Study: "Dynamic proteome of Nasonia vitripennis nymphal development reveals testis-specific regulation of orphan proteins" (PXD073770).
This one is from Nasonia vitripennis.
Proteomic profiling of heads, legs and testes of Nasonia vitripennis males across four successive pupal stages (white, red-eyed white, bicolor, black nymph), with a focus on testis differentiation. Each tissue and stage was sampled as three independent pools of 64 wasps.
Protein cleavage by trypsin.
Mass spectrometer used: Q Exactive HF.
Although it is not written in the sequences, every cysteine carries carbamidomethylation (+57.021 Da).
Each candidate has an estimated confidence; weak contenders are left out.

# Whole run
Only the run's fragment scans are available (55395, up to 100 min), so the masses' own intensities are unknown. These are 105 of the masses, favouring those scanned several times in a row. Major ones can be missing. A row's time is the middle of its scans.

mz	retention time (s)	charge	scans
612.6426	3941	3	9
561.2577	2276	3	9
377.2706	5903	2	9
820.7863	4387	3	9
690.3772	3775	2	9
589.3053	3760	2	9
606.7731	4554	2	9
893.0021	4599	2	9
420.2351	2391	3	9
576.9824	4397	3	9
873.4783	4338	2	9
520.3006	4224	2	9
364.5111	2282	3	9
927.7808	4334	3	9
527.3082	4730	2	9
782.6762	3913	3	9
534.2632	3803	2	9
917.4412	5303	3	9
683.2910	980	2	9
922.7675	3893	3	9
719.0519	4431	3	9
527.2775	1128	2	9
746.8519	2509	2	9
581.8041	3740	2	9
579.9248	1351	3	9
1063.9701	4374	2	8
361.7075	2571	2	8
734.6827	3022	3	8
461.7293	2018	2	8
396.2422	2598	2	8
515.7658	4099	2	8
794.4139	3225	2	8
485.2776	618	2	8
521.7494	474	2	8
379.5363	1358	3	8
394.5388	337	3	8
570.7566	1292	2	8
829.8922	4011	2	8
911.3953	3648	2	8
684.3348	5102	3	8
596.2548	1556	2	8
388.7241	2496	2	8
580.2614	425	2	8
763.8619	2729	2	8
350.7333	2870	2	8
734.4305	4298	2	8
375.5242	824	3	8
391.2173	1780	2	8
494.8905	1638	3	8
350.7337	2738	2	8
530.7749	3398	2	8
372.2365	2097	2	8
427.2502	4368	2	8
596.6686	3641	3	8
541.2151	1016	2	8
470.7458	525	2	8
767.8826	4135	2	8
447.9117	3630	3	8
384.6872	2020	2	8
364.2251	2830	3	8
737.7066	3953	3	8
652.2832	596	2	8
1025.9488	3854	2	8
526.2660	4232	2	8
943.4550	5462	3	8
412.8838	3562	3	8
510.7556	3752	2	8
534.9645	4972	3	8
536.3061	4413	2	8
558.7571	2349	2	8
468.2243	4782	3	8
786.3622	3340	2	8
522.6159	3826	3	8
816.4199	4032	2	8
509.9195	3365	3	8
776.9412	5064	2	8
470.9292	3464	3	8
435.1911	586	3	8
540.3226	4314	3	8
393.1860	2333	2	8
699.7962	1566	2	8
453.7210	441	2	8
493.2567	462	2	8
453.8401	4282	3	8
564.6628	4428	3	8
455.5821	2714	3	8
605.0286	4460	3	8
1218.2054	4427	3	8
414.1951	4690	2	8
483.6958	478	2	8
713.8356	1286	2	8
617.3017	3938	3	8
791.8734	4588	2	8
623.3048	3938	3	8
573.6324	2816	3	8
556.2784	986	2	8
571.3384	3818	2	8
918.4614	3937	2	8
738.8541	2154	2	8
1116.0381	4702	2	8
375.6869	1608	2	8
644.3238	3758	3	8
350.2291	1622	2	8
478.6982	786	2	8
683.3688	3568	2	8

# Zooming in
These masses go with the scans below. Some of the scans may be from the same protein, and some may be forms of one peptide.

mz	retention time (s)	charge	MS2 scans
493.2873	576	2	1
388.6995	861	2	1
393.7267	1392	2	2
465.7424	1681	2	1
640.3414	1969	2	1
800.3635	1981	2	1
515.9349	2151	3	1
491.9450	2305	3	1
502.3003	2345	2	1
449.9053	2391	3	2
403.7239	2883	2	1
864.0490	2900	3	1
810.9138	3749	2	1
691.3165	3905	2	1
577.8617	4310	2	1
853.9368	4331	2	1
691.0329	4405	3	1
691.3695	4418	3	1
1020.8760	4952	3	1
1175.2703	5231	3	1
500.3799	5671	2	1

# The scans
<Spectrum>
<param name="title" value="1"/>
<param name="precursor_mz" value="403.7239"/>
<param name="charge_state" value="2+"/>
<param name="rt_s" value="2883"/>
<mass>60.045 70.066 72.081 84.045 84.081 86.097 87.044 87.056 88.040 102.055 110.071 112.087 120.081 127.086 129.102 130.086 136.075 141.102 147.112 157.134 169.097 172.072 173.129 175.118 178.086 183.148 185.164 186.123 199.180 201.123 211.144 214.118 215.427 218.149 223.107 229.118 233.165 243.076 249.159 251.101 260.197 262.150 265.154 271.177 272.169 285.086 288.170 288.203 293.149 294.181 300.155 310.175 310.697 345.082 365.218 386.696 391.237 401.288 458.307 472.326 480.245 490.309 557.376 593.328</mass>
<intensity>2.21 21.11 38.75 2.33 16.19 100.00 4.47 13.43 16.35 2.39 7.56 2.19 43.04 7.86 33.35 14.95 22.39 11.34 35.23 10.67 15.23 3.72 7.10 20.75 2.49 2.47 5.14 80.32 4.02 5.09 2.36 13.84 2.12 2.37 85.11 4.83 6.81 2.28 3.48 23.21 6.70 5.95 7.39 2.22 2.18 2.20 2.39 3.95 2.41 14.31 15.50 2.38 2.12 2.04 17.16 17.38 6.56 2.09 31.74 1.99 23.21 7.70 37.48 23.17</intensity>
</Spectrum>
Peaks accounted for: y1 = 147.112, y2 = 294.181, y3 = 365.218, y4 = 480.245, y5 = 593.328, b2 = 214.118, y1-H2O = 129.102, y1-NH3 = 130.086, b3-NH3 = 310.175, a1 = 87.056, a2 = 186.123, internal-ID-CO = 201.123, internal-ID = 229.118, internal-IDA = 300.155, imm(V) = 72.081, imm(K-NH3) = 84.081, imm(L/I) = 86.097, imm(D) = 88.040, imm(F) = 120.081
Putative IDs:
  NVIDAFK: 0.99
Source protein: DAD domain-containing protein (A0A7M7M662)

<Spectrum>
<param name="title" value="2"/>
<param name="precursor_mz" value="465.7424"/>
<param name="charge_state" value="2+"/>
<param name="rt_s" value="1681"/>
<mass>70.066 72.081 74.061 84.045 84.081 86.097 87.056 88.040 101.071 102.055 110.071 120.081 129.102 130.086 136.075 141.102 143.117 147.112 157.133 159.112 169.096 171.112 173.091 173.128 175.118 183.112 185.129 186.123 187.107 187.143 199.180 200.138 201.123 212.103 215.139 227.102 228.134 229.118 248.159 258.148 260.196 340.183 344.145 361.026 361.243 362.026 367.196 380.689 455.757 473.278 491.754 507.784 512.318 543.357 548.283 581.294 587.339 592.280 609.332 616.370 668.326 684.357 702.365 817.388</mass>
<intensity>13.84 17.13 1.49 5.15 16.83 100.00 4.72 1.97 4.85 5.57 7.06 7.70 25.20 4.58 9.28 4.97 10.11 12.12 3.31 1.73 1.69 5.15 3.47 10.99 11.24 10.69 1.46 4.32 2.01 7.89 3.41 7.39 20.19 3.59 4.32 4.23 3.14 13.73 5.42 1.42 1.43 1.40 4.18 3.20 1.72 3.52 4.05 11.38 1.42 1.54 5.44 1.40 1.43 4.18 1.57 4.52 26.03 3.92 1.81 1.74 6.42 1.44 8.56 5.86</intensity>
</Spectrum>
Peaks accounted for: y1 = 147.112, y2 = 248.159, y3 = 361.243, y5 = 587.339, y6 = 702.365, y7 = 817.388, b2 = 229.118, b3 = 344.145, y1-H2O = 129.102, y1-NH3 = 130.086, y6-H2O = 684.357, a2 = 201.123, internal-IT-CO = 187.143, internal-IT = 215.139, internal-PE = 227.102, internal-PEI = 340.183, imm(P) = 70.066, imm(T) = 74.061, imm(E-H2O) = 84.045, imm(K-NH3) = 84.081, imm(L/I) = 86.097, imm(D) = 88.040, imm(E) = 102.055
Putative IDs:
  LDDPEITK: 0.99
Source protein: DAD domain-containing protein (A0A7M7M662)

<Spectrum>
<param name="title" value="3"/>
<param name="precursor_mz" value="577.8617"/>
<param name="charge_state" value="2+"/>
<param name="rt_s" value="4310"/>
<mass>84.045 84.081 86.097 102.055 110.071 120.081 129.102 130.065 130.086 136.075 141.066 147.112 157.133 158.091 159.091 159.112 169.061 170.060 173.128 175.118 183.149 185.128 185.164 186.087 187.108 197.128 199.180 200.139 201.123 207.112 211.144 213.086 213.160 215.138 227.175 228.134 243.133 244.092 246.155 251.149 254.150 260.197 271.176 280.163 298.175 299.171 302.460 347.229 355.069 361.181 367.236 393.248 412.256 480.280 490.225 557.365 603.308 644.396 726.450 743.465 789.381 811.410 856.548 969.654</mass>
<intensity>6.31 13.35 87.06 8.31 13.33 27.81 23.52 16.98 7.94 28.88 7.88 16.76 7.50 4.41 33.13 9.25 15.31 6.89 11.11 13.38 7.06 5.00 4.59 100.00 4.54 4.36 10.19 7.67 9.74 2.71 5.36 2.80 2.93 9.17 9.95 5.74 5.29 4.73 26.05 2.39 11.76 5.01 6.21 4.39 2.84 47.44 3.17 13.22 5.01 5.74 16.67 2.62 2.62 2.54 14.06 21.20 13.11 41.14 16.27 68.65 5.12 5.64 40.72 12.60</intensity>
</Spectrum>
Peaks accounted for: y1 = 147.112, y2 = 260.197, y3 = 347.229, y5 = 557.365, y6 = 644.396, y7 = 743.465, y8 = 856.548, b2 = 186.087, b3 = 299.171, b4 = 412.256, y1-H2O = 129.102, y1-NH3 = 130.086, b2-NH3 = 169.061, a2 = 158.091, a3 = 271.176, internal-VS-CO = 159.112, internal-IS-CO = 173.128, internal-PI-CO = 183.149, internal-LV-CO = 185.164, internal-VS = 187.108, internal-LL-CO = 199.180, internal-NL-CO = 200.139, internal-IS = 201.123, internal-PI = 211.144, internal-LV = 213.160, internal-LL = 227.175, internal-NL = 228.134, internal-SPI-H2O = 280.163, internal-SPI = 298.175, imm(K-NH3) = 84.081, imm(L/I) = 86.097
Putative IDs:
  ANLLVSPISLK: 0.99
Source protein: Serpin domain-containing protein (A0A7M7H4H3)

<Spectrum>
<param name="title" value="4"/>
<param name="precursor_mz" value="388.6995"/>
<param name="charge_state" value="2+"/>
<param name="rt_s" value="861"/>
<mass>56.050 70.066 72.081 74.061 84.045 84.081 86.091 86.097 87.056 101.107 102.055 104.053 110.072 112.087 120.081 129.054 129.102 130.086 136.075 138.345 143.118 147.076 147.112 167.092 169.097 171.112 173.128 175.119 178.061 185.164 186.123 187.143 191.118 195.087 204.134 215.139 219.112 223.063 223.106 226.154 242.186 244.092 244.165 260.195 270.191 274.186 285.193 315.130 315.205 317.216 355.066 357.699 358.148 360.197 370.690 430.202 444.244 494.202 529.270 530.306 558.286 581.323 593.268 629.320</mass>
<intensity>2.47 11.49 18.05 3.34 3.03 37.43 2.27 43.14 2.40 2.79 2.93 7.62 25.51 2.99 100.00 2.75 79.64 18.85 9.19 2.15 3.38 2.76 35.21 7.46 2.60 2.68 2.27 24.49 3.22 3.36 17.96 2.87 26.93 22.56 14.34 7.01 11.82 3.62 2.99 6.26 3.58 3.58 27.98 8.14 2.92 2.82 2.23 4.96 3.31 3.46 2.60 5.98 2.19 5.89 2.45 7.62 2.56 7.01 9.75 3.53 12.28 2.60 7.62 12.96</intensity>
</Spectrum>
Peaks accounted for: y1 = 147.112, y2 = 244.165, y3 = 315.205, y4 = 444.244, y5 = 558.286, y6 = 629.320, b2 = 219.112, y1-H2O = 129.102, y1-NH3 = 130.086, y2-H2O = 226.154, a2 = 191.118, internal-ANE = 315.130, imm(P) = 70.066, imm(E-H2O) = 84.045, imm(K-NH3) = 84.081, imm(N) = 87.056, imm(K) = 101.107, imm(E) = 102.055, imm(F) = 120.081
Putative IDs:
  FANEAPK: 0.99
Source protein: DAD domain-containing protein (A0A7M7M662)

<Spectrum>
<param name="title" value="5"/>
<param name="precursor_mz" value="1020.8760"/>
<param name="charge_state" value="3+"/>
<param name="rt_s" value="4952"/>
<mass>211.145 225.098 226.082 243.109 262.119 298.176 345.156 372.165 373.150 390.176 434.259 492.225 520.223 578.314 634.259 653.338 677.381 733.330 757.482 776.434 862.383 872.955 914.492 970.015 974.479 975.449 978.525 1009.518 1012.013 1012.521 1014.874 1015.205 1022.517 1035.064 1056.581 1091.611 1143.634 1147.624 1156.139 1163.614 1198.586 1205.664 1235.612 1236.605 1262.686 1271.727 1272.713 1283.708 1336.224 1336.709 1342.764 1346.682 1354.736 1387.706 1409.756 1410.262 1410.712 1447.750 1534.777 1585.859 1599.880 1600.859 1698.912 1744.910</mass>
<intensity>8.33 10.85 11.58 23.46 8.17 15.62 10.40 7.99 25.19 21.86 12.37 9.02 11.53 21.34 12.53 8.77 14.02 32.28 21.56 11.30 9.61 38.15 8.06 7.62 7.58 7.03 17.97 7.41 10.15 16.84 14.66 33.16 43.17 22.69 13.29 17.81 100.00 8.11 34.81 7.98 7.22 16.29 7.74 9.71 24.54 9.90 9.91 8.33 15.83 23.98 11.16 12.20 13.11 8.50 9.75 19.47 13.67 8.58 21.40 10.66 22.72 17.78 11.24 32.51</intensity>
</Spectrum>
Peaks accounted for: y6 = 578.314, y7 = 677.381, y12 = 1143.634, y13 = 1271.727, y14 = 1342.764, y16 = 1585.859, y17 = 1698.912, y18²⁺ = 914.492, y19²⁺ = 978.525, y20²⁺ = 1035.064, y21²⁺ = 1091.611, y22²⁺ = 1156.139, y23²⁺ = 1205.664, y24²⁺ = 1262.686, y25²⁺ = 1336.224, y26²⁺ = 1409.756, b2 = 243.109, b3 = 390.176, y19-NH3²⁺ = 970.015, y22-NH3²⁺ = 1147.624, b2-H2O = 225.098, b2-NH3 = 226.082, b3-H2O = 372.165, b3-NH3 = 373.150, b4-NH3 = 520.223, b5-NH3 = 634.259, b6-NH3 = 733.330, b7-NH3 = 862.383, b8-H2O = 974.479, b8-NH3 = 975.449, precursor-H2O³⁺ = 1014.874, precursor-NH3³⁺ = 1015.205, internal-NF = 262.119, y26²⁺ iso1 = 1410.262
Putative IDs:
  QNFFNVELLQELNEAKPGNVVVGTSSVK: 0.99
Source protein: Serpin domain-containing protein (A0A7M7H4H3)

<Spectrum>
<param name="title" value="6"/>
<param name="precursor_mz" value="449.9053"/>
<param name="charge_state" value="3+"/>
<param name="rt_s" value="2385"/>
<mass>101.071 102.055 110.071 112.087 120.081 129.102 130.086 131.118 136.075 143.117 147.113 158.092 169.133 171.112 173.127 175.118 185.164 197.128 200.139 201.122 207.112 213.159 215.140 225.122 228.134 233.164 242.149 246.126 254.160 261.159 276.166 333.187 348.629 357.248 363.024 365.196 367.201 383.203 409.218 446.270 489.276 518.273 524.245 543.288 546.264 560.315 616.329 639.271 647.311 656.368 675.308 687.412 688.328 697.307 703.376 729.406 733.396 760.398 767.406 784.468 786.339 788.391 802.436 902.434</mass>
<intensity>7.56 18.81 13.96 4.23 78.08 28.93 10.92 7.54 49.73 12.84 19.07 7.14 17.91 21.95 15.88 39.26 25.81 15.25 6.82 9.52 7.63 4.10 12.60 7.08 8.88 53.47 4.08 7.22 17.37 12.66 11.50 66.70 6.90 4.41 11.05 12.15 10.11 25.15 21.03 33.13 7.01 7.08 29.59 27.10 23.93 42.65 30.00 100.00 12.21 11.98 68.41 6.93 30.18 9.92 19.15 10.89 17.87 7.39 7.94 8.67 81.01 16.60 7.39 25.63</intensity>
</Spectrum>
Peaks accounted for: y1 = 175.118, y2 = 276.166, y3 = 333.187, y4 = 446.270, y5 = 560.315, y7 = 802.436, b2 = 254.160, b3 = 383.203, b4 = 546.264, b5 = 675.308, b6 = 788.391, b7 = 902.434, y1-NH3 = 158.092, y5-NH3 = 543.288, y6-NH3 = 656.368, b3-H2O = 365.196, a4 = 518.273, a5 = 647.311, a6 = 760.398, imm(E) = 102.055, imm(R-NH3) = 112.087, imm(Y) = 136.075
Putative IDs:
  RPEYELNLGTR: 0.99
Source protein: Serpin domain-containing protein (A0A7M7H4H3)

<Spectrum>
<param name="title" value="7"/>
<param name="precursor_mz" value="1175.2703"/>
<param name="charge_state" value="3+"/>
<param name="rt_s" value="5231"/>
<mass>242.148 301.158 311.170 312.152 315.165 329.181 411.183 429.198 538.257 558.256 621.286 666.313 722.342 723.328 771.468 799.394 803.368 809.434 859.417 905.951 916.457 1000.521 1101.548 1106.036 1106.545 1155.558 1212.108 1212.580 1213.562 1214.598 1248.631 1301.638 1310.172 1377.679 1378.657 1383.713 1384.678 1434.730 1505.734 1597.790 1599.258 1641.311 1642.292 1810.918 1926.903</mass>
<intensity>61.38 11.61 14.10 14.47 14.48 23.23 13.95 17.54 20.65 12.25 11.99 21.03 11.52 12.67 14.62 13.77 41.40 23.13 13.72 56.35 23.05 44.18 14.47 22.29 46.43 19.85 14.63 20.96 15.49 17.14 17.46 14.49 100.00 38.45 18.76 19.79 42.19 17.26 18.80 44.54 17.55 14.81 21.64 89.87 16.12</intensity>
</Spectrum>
Peaks accounted for: none made
Putative IDs: not identified

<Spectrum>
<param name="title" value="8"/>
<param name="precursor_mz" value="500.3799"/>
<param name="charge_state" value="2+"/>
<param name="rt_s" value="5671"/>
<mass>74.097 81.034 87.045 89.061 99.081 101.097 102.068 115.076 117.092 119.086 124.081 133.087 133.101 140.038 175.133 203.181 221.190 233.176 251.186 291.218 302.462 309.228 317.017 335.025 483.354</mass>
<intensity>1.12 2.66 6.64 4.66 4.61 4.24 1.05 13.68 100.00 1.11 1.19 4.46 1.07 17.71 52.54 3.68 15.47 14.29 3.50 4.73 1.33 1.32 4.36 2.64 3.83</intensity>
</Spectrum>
Peaks accounted for: none made
Putative IDs: not identified

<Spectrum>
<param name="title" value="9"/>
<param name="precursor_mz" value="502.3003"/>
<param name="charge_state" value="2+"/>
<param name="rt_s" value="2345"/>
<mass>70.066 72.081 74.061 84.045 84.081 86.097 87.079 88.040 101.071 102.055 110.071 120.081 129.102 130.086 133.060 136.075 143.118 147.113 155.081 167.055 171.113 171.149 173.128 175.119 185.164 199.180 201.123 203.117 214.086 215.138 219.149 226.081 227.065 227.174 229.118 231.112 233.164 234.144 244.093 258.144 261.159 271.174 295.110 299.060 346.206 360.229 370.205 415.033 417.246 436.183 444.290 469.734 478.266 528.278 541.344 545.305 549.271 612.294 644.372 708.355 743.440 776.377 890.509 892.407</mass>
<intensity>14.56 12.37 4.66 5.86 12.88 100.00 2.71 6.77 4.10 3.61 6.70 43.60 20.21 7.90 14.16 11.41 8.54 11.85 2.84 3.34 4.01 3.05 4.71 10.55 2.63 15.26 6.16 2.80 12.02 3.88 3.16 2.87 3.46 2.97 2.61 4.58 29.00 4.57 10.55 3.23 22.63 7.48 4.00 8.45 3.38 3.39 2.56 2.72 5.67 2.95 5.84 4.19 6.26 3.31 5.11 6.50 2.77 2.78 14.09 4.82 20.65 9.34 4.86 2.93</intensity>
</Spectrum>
Peaks accounted for: y1 = 147.113, y3 = 346.206, y4 = 417.246, y5 = 545.305, y6 = 644.372, y7 = 743.440, y8 = 890.509, b2 = 261.159, b3 = 360.229, y1-H2O = 129.102, y1-NH3 = 130.086, y2-NH3 = 258.144, y5-NH3 = 528.278, a2 = 233.164, imm(V) = 72.081, imm(Q-NH3) = 84.045, imm(K-NH3) = 84.081, imm(L/I) = 86.097, imm(Q) = 101.071, imm(F) = 120.081
Putative IDs:
  IFVVQAAQK: 0.99
Source protein: RanBD1 domain-containing protein (A0A7M7HC47)

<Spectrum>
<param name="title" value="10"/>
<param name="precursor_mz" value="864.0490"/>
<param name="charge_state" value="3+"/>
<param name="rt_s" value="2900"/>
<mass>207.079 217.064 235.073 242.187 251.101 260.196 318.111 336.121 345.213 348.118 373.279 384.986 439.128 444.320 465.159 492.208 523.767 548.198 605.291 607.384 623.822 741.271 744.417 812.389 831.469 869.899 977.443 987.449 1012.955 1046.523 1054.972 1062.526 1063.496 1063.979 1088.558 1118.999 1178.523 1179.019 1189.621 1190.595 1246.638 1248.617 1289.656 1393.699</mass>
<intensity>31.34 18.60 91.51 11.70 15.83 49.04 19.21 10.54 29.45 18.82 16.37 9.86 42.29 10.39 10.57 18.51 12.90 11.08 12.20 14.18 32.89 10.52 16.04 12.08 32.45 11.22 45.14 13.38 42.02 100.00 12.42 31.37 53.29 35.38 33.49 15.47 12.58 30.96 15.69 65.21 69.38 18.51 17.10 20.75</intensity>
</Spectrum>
Peaks accounted for: y2 = 260.196, y3 = 373.279, y4 = 444.320, y5 = 607.384, y7 = 831.469, y9 = 1088.558, y10 = 1189.621, y11 = 1246.638, y11²⁺ = 623.822, y12 = 1393.699, y17²⁺ = 977.443, y18²⁺ = 1012.955, y19²⁺ = 1063.496, y21²⁺ = 1178.523, b2 = 235.073, b3 = 336.121, b4 = 465.159, y2-H2O = 242.187, y19-NH3²⁺ = 1054.972, y20-H2O²⁺ = 1118.999, b2-H2O = 217.064, b3-H2O = 318.111, b5-H2O = 548.198, a2 = 207.079, y21²⁺ iso1 = 1179.019
Putative IDs:
  M[Oxidation]STETASEDDNFGTEQSHYAIIK: 0.99
Source protein: DAD domain-containing protein (A0A7M7M662)

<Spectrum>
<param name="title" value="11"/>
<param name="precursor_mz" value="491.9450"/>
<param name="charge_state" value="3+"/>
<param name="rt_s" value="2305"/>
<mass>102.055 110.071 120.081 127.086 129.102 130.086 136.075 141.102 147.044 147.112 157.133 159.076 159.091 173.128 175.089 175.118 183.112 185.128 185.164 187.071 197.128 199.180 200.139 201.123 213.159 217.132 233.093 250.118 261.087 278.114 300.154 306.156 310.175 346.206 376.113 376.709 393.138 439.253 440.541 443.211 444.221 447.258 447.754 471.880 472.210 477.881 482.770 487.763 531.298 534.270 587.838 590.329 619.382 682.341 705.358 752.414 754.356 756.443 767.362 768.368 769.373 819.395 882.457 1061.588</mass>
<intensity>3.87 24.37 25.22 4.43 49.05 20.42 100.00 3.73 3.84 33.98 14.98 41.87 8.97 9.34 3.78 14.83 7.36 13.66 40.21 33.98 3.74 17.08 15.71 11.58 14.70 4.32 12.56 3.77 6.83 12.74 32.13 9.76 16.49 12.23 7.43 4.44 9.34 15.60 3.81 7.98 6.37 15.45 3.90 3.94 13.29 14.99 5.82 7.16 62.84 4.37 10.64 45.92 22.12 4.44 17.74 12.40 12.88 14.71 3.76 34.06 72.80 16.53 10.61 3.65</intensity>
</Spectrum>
Peaks accounted for: y1 = 147.112, y2 = 310.175, y5 = 619.382, y6 = 756.443, y8²⁺ = 482.770, y9 = 1061.588, y9²⁺ = 531.298, y10²⁺ = 587.838, b2 = 187.071, b3 = 300.154, y1-H2O = 129.102, y1-NH3 = 130.086, a2 = 159.076, internal-PAH = 306.156, internal-PAHH = 443.211, imm(H) = 110.071, imm(Y) = 136.075
Putative IDs:
  DALIPAHHPVIYK: 0.99
Source protein: DAD domain-containing protein (A0A7M7M662)
Further peaks fit a co-eluting peptide: YNDPFAQK/2 at m/z 491.73, with b2 = 278.114, y3 = 346.206, b3 = 393.138, y5 = 590.329, y6 = 705.358, y7 = 819.395

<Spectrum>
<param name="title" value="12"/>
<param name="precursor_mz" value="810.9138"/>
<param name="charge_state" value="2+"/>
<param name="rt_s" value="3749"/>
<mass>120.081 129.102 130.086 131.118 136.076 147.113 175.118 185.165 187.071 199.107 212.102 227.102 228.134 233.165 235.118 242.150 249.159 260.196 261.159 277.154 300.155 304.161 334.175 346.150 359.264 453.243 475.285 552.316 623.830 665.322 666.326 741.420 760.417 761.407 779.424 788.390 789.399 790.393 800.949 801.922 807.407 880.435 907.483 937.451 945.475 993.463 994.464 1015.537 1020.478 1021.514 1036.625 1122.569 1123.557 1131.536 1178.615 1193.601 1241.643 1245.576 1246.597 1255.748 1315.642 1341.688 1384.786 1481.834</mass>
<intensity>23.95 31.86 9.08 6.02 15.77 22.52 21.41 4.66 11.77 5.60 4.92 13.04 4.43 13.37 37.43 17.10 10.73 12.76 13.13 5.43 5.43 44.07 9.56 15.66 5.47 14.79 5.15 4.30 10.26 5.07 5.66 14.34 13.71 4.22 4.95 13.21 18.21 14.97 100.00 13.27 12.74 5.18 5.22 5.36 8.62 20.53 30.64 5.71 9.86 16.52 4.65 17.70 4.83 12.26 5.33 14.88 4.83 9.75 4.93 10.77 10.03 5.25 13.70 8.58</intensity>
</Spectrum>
Peaks accounted for: y1 = 147.113, y5 = 475.285, y8 = 760.417, y9 = 907.483, y10 = 1021.514, y11 = 1122.569, y12 = 1193.601, b2 = 187.071, b3 = 300.155, y1-H2O = 129.102, y1-NH3 = 130.086, precursor-H2O²⁺ = 801.922, imm(F) = 120.081
Putative IDs:
  GELQATNFADVAGTVK: 0.99
Source protein: Serpin domain-containing protein (A0A7M7H4H3)

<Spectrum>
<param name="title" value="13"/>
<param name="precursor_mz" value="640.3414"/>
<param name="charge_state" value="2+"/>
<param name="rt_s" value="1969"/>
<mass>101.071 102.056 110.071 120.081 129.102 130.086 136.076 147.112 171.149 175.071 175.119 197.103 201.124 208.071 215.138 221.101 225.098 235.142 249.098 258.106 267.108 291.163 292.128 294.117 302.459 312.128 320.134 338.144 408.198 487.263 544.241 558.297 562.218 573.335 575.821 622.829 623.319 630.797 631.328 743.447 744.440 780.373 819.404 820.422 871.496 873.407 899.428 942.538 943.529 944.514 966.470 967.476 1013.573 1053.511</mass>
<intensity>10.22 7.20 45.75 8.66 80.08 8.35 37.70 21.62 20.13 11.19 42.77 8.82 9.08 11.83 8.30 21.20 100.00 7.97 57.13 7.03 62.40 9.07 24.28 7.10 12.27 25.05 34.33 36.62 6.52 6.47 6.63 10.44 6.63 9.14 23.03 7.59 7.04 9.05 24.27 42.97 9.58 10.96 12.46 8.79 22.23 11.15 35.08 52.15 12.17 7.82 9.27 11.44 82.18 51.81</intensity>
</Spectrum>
Peaks accounted for: y1 = 175.119, y5 = 573.335, y7 = 743.447, y8 = 871.496, y9 = 942.538, y10 = 1013.573, y11²⁺ = 575.821, b2 = 267.108, b3 = 338.144, b2-H2O = 249.098, b3-H2O = 320.134, a1 = 102.056, precursor-H2O²⁺ = 631.328, internal-HAAQ = 408.198, imm(Q) = 101.071, imm(H) = 110.071
Putative IDs:
  EHAAQGLGEVIR: 0.99
Source protein: DAD domain-containing protein (A0A7M7M662)

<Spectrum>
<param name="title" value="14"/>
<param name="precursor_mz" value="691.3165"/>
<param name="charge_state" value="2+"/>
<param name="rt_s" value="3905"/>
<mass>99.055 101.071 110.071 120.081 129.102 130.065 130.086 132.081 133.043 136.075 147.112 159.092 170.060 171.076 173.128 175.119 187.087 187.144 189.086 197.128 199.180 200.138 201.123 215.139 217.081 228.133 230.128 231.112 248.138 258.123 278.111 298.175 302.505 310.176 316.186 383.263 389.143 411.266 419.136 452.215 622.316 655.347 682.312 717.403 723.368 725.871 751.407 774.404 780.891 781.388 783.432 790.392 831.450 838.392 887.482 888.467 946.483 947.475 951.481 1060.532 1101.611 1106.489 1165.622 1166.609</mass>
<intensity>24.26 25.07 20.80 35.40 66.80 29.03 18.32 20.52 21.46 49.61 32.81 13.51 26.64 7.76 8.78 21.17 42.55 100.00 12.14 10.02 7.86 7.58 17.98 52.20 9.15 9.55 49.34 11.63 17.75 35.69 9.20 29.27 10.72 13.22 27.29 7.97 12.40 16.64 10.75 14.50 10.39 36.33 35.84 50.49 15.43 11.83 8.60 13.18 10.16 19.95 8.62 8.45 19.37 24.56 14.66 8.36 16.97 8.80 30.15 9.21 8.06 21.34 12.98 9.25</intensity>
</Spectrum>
Peaks accounted for: y1 = 175.119, y6 = 717.403, y7 = 831.450, y8 = 946.483, y9 = 1106.489, b2-H2O = 258.123, b3-NH3 = 419.136, a1 = 101.071, a2 = 248.138, precursor-H2O²⁺ = 682.312, imm(F) = 120.081, imm(C(cam)) = 133.043
Putative IDs:
  QFCDNPANFLR: 0.99
Source protein: DAD domain-containing protein (A0A7M7M662)
Further peaks fit a co-eluting peptide: TLTIIDTGIGM[Oxidation]TK/2 at m/z 690.38, with y1 = 147.112, b2 = 215.139, b3 = 316.186, y4 = 452.215, y7 = 723.368, y8 = 838.392, y9 = 951.481

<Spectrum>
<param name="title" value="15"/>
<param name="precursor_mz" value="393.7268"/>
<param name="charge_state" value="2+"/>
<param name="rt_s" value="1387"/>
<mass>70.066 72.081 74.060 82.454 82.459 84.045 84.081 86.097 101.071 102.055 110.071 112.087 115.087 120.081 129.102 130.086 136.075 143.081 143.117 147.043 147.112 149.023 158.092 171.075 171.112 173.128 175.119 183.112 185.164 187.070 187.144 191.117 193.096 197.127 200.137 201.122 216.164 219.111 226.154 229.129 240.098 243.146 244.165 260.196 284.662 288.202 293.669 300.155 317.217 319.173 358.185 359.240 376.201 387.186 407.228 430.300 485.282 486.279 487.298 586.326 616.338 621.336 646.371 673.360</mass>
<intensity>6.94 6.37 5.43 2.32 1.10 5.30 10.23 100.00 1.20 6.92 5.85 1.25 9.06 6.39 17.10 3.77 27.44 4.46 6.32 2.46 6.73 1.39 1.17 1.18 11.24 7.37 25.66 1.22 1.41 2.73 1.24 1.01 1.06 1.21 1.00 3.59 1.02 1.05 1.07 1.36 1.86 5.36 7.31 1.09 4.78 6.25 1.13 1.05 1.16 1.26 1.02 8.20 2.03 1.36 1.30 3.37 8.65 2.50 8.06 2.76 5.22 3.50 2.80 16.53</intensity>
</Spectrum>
Peaks accounted for: y1 = 175.119, y2 = 288.202, y3 = 359.240, y4 = 487.298, y5 = 616.338, y6 = 673.360, b2 = 171.112, b3 = 300.155, y1-NH3 = 158.092, a2 = 143.117, internal-GE = 187.070, imm(E-H2O) = 84.045, imm(L/I) = 86.097, imm(Q) = 101.071, imm(E) = 102.055, imm(R-NH3) = 112.087
Putative IDs:
  LGEQALR: 0.99
Source protein: Serpin domain-containing protein (A0A7M7H4H3)

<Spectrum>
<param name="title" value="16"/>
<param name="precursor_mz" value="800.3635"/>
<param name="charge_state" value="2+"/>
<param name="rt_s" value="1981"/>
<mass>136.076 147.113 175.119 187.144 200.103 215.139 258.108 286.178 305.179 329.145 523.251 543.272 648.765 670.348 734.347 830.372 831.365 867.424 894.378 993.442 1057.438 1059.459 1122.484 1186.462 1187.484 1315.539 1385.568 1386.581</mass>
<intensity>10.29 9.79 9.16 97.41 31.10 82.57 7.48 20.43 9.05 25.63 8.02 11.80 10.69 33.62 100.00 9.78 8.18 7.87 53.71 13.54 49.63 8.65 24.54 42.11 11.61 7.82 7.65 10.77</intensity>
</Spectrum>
Peaks accounted for: y1 = 147.113, y3 = 305.179, y5 = 523.251, y7 = 734.347, y8 = 894.378, y9 = 1057.438, y12 = 1385.568, b2 = 215.139, b3 = 286.178, b5 = 543.272, y7-CH4SO = 670.348, y9-CH4SO = 993.442, y10-CH4SO = 1122.484, y11-H2O²⁺ = 648.765, b9-H2O = 1059.459, a2 = 187.144, internal-AQ = 200.103, internal-QE = 258.108, internal-AQE = 329.145, imm(Y) = 136.076, y12 iso1 = 1386.581
Putative IDs:
  TLAQEYCPNAM[Oxidation]SAK: 0.99
Source protein: Single domain-containing protein (100114870, A0A7M7GAH8)

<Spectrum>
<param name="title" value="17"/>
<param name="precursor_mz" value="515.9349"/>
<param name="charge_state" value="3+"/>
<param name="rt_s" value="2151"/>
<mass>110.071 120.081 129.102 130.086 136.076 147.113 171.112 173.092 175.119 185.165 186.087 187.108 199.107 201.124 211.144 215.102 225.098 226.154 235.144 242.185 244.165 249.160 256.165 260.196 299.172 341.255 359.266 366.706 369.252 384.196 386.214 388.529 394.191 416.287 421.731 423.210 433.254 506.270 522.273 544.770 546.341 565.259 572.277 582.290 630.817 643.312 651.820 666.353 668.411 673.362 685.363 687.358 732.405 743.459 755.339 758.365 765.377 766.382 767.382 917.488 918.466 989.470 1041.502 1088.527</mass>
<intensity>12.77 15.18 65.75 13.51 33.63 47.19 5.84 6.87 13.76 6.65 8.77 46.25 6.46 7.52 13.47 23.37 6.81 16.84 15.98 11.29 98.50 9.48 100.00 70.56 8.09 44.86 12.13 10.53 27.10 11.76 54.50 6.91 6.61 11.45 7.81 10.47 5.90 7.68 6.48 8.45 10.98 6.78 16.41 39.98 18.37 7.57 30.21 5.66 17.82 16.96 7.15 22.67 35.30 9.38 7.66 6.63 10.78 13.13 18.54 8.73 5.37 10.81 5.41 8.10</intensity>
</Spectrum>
Peaks accounted for: y1 = 147.113, y2 = 244.165, y12²⁺ = 666.353, b2 = 215.102, b12²⁺ = 651.820, y1-H2O = 129.102, y1-NH3 = 130.086, y2-H2O = 226.154, y4-H2O²⁺ = 235.144, b10-H2O = 1041.502, b12-NH3²⁺ = 643.312, a2 = 187.108, imm(H) = 110.071, imm(F) = 120.081
Putative IDs:
  DVVSHSISSFKDPK: 0.60
Source protein: Serpin domain-containing protein (A0A7M7H4H3), if the peptide is right
Further peaks fit a co-eluting peptide: IGQPIM[Oxidation]SIR/2 at m/z 515.79, with b2 = 171.112, y1 = 175.119, b3 = 299.172, y4 = 522.273, y6 = 732.405, y8 = 917.488

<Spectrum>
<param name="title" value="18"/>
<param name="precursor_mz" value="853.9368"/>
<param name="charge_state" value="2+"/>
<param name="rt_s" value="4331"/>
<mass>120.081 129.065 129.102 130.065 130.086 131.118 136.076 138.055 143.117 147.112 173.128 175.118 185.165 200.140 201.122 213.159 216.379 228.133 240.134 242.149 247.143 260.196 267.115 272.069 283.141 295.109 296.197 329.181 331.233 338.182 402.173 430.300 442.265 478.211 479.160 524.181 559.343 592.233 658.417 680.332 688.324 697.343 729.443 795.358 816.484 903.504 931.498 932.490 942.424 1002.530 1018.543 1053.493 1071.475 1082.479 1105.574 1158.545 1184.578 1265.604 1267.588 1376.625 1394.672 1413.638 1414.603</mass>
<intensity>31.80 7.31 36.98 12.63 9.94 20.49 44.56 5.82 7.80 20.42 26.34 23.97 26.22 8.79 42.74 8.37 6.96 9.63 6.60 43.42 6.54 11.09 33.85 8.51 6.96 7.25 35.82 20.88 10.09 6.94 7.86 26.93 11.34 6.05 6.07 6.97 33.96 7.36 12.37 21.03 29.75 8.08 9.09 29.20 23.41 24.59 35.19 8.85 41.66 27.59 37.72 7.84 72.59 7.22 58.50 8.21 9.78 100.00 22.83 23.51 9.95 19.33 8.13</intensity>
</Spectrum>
Peaks accounted for: y1 = 147.112, y2 = 260.196, y4 = 430.300, y5 = 559.343, y6 = 658.417, y7 = 729.443, y8 = 816.484, y9 = 903.504, y10 = 1018.543, y11 = 1105.574, y12 = 1265.604, y13²⁺ = 697.343, b2 = 201.122, b4 = 442.265, y1-H2O = 129.102, y1-NH3 = 130.086, y13-NH3 = 1376.625, y13-H2O²⁺ = 688.324, b3-H2O = 296.197, a2 = 173.128, internal-LQ = 242.149, internal-SLQ = 329.181
Putative IDs:
  LSLQCSDSSAVEGLLK: 0.99
Source protein: DAD domain-containing protein (A0A7M7M662)
Further peaks fit a co-eluting peptide: MYDNIEFDVNEYR/2 at m/z 854.37, with y1 = 175.118, b2 = 295.109, y2 = 338.182, b4 = 524.181, y5 = 680.332, y6 = 795.358, y7 = 942.424, y8 = 1071.475

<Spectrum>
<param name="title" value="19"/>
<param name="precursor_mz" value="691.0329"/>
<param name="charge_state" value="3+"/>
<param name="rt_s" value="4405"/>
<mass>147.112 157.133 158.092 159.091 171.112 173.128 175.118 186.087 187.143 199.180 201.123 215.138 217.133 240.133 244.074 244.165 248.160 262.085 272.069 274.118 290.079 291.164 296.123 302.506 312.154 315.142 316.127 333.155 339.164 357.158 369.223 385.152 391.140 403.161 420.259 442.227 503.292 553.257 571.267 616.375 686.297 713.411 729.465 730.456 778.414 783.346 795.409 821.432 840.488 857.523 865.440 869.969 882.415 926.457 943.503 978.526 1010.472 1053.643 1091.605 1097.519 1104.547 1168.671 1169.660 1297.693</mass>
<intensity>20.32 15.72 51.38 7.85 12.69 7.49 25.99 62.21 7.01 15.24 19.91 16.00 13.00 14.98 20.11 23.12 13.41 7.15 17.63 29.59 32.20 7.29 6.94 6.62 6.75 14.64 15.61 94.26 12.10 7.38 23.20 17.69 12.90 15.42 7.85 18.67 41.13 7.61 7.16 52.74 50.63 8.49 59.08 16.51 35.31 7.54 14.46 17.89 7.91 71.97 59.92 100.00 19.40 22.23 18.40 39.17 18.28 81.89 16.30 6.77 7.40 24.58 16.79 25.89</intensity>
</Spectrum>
Peaks accounted for: y1 = 175.118, y4 = 503.292, y5 = 616.375, y6 = 729.465, y7 = 857.523, y9 = 1053.643, y10 = 1168.671, y11 = 1297.693, y12²⁺ = 713.411, y14²⁺ = 821.432, y15²⁺ = 869.969, y16²⁺ = 943.503, b2 = 186.087, b3 = 333.155, y7-NH3 = 840.488, y7-H2O²⁺ = 420.259, b3-H2O = 315.142, b3-NH3 = 316.127, a2 = 158.092, internal-LT-CO = 187.143, internal-LT = 215.138, internal-DPV = 312.154, internal-PSEK = 442.227, internal-PSEKE = 571.267, internal-PSEKED = 686.297
Putative IDs:
  NAFPSEKEDPVQLLNLTR: 0.99
Source protein: DAD domain-containing protein (A0A7M7M662)

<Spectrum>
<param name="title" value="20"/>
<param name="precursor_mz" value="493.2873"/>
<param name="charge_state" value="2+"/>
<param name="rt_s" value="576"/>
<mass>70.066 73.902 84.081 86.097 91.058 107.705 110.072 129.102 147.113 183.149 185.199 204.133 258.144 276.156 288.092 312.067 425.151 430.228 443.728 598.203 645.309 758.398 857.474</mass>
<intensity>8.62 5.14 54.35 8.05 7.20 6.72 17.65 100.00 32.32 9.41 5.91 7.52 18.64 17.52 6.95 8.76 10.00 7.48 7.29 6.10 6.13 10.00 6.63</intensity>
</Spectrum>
Peaks accounted for: y1 = 147.113, y2 = 204.133, y4 = 430.228, y6 = 645.309, y7 = 758.398, y8 = 857.474, y1-H2O = 129.102, imm(P) = 70.066, imm(K-NH3) = 84.081, imm(L/I) = 86.097
Putative IDs:
  KVISQPEGK: 0.99
Source protein: DAD domain-containing protein (A0A7M7M662)

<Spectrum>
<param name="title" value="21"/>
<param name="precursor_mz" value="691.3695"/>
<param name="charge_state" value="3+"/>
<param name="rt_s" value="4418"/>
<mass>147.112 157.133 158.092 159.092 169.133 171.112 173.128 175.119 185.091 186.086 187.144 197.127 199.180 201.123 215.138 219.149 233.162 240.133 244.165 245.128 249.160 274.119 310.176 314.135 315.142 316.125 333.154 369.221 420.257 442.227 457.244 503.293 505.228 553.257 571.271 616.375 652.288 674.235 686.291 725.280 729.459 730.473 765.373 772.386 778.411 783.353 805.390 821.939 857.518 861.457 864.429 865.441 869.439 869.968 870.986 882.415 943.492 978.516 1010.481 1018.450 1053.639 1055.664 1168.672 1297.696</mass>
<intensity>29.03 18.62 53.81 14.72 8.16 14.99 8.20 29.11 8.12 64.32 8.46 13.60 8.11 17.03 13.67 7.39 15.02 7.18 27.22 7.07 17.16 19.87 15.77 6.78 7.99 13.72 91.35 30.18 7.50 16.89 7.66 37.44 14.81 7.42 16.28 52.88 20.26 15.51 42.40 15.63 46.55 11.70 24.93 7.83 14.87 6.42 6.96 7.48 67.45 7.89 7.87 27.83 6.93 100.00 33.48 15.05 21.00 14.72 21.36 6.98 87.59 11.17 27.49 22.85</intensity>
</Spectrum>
Peaks accounted for: y1 = 175.119, y4 = 503.293, y5 = 616.375, y6 = 729.459, y7 = 857.518, y9 = 1053.639, y10 = 1168.672, y11 = 1297.696, y15²⁺ = 869.968, y16²⁺ = 943.492, b2 = 186.086, b3 = 333.154, b9 = 1018.450, y7-H2O²⁺ = 420.257, y15-NH3²⁺ = 861.457, b3-H2O = 315.142, b3-NH3 = 316.125, a2 = 158.092, internal-PV-CO = 169.133, internal-PS = 185.091, internal-LT-CO = 187.144, internal-PV = 197.127, internal-LT = 215.138, internal-FP = 245.128, internal-PSE = 314.135, internal-PSEK = 442.227, internal-PSEKE = 571.271
Putative IDs:
  NAFPSEKEDPVQLLNLTR picked at isotope +1: 0.99
Source protein: DAD domain-containing protein (A0A7M7M662)

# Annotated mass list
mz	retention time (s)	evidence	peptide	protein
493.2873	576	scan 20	KVISQPEGK	DAD domain-containing protein (A0A7M7M662)
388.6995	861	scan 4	FANEAPK	DAD domain-containing protein (A0A7M7M662)
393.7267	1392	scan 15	LGEQALR	Serpin domain-containing protein (A0A7M7H4H3)
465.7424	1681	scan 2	LDDPEITK	DAD domain-containing protein (A0A7M7M662)
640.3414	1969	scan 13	EHAAQGLGEVIR	DAD domain-containing protein (A0A7M7M662)
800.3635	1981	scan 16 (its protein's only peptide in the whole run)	TLAQEYCPNAM[Oxidation]SAK	Single domain-containing protein (A0A7M7GAH8) (rests on one peptide)
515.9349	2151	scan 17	DVVSHSISSFKDPK (uncertain)	Serpin domain-containing protein (A0A7M7H4H3), if the peptide is right
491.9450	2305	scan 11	DALIPAHHPVIYK	DAD domain-containing protein (A0A7M7M662)
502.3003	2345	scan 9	IFVVQAAQK	RanBD1 domain-containing protein (A0A7M7HC47)
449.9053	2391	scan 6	RPEYELNLGTR	Serpin domain-containing protein (A0A7M7H4H3)
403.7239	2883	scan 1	NVIDAFK	DAD domain-containing protein (A0A7M7M662)
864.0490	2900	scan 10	M[Oxidation]STETASEDDNFGTEQSHYAIIK	DAD domain-containing protein (A0A7M7M662)
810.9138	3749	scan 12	GELQATNFADVAGTVK	Serpin domain-containing protein (A0A7M7H4H3)
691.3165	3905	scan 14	QFCDNPANFLR	DAD domain-containing protein (A0A7M7M662)
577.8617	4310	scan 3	ANLLVSPISLK	Serpin domain-containing protein (A0A7M7H4H3)
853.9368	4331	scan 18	LSLQCSDSSAVEGLLK	DAD domain-containing protein (A0A7M7M662)
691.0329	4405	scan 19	NAFPSEKEDPVQLLNLTR	DAD domain-containing protein (A0A7M7M662)
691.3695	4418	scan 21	NAFPSEKEDPVQLLNLTR picked at isotope +1	DAD domain-containing protein (A0A7M7M662)
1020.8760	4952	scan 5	QNFFNVELLQELNEAKPGNVVVGTSSVK	Serpin domain-containing protein (A0A7M7H4H3)
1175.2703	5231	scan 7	unknown	-
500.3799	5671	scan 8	unknown	-

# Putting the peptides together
- Scans 1, 2, 4, 10, 11, 13, 14, 18, 19, 20 and 21: 10 peptides of DAD domain-containing protein (A0A7M7M662). These scans cover residues 325-340, 417-430, 662-674, 686-696, 743-750, 1092-1109, 1834-1856, 2264-2275 and 2637-2645 of its 2655 residues.
- Scans 3, 5, 6, 12 and 15: 5 peptides of Serpin domain-containing protein (A0A7M7H4H3). These scans cover residues 59-69, 115-125, 453-480, 559-574 and 680-686 of its 826 residues. Scan 17 may belong here too.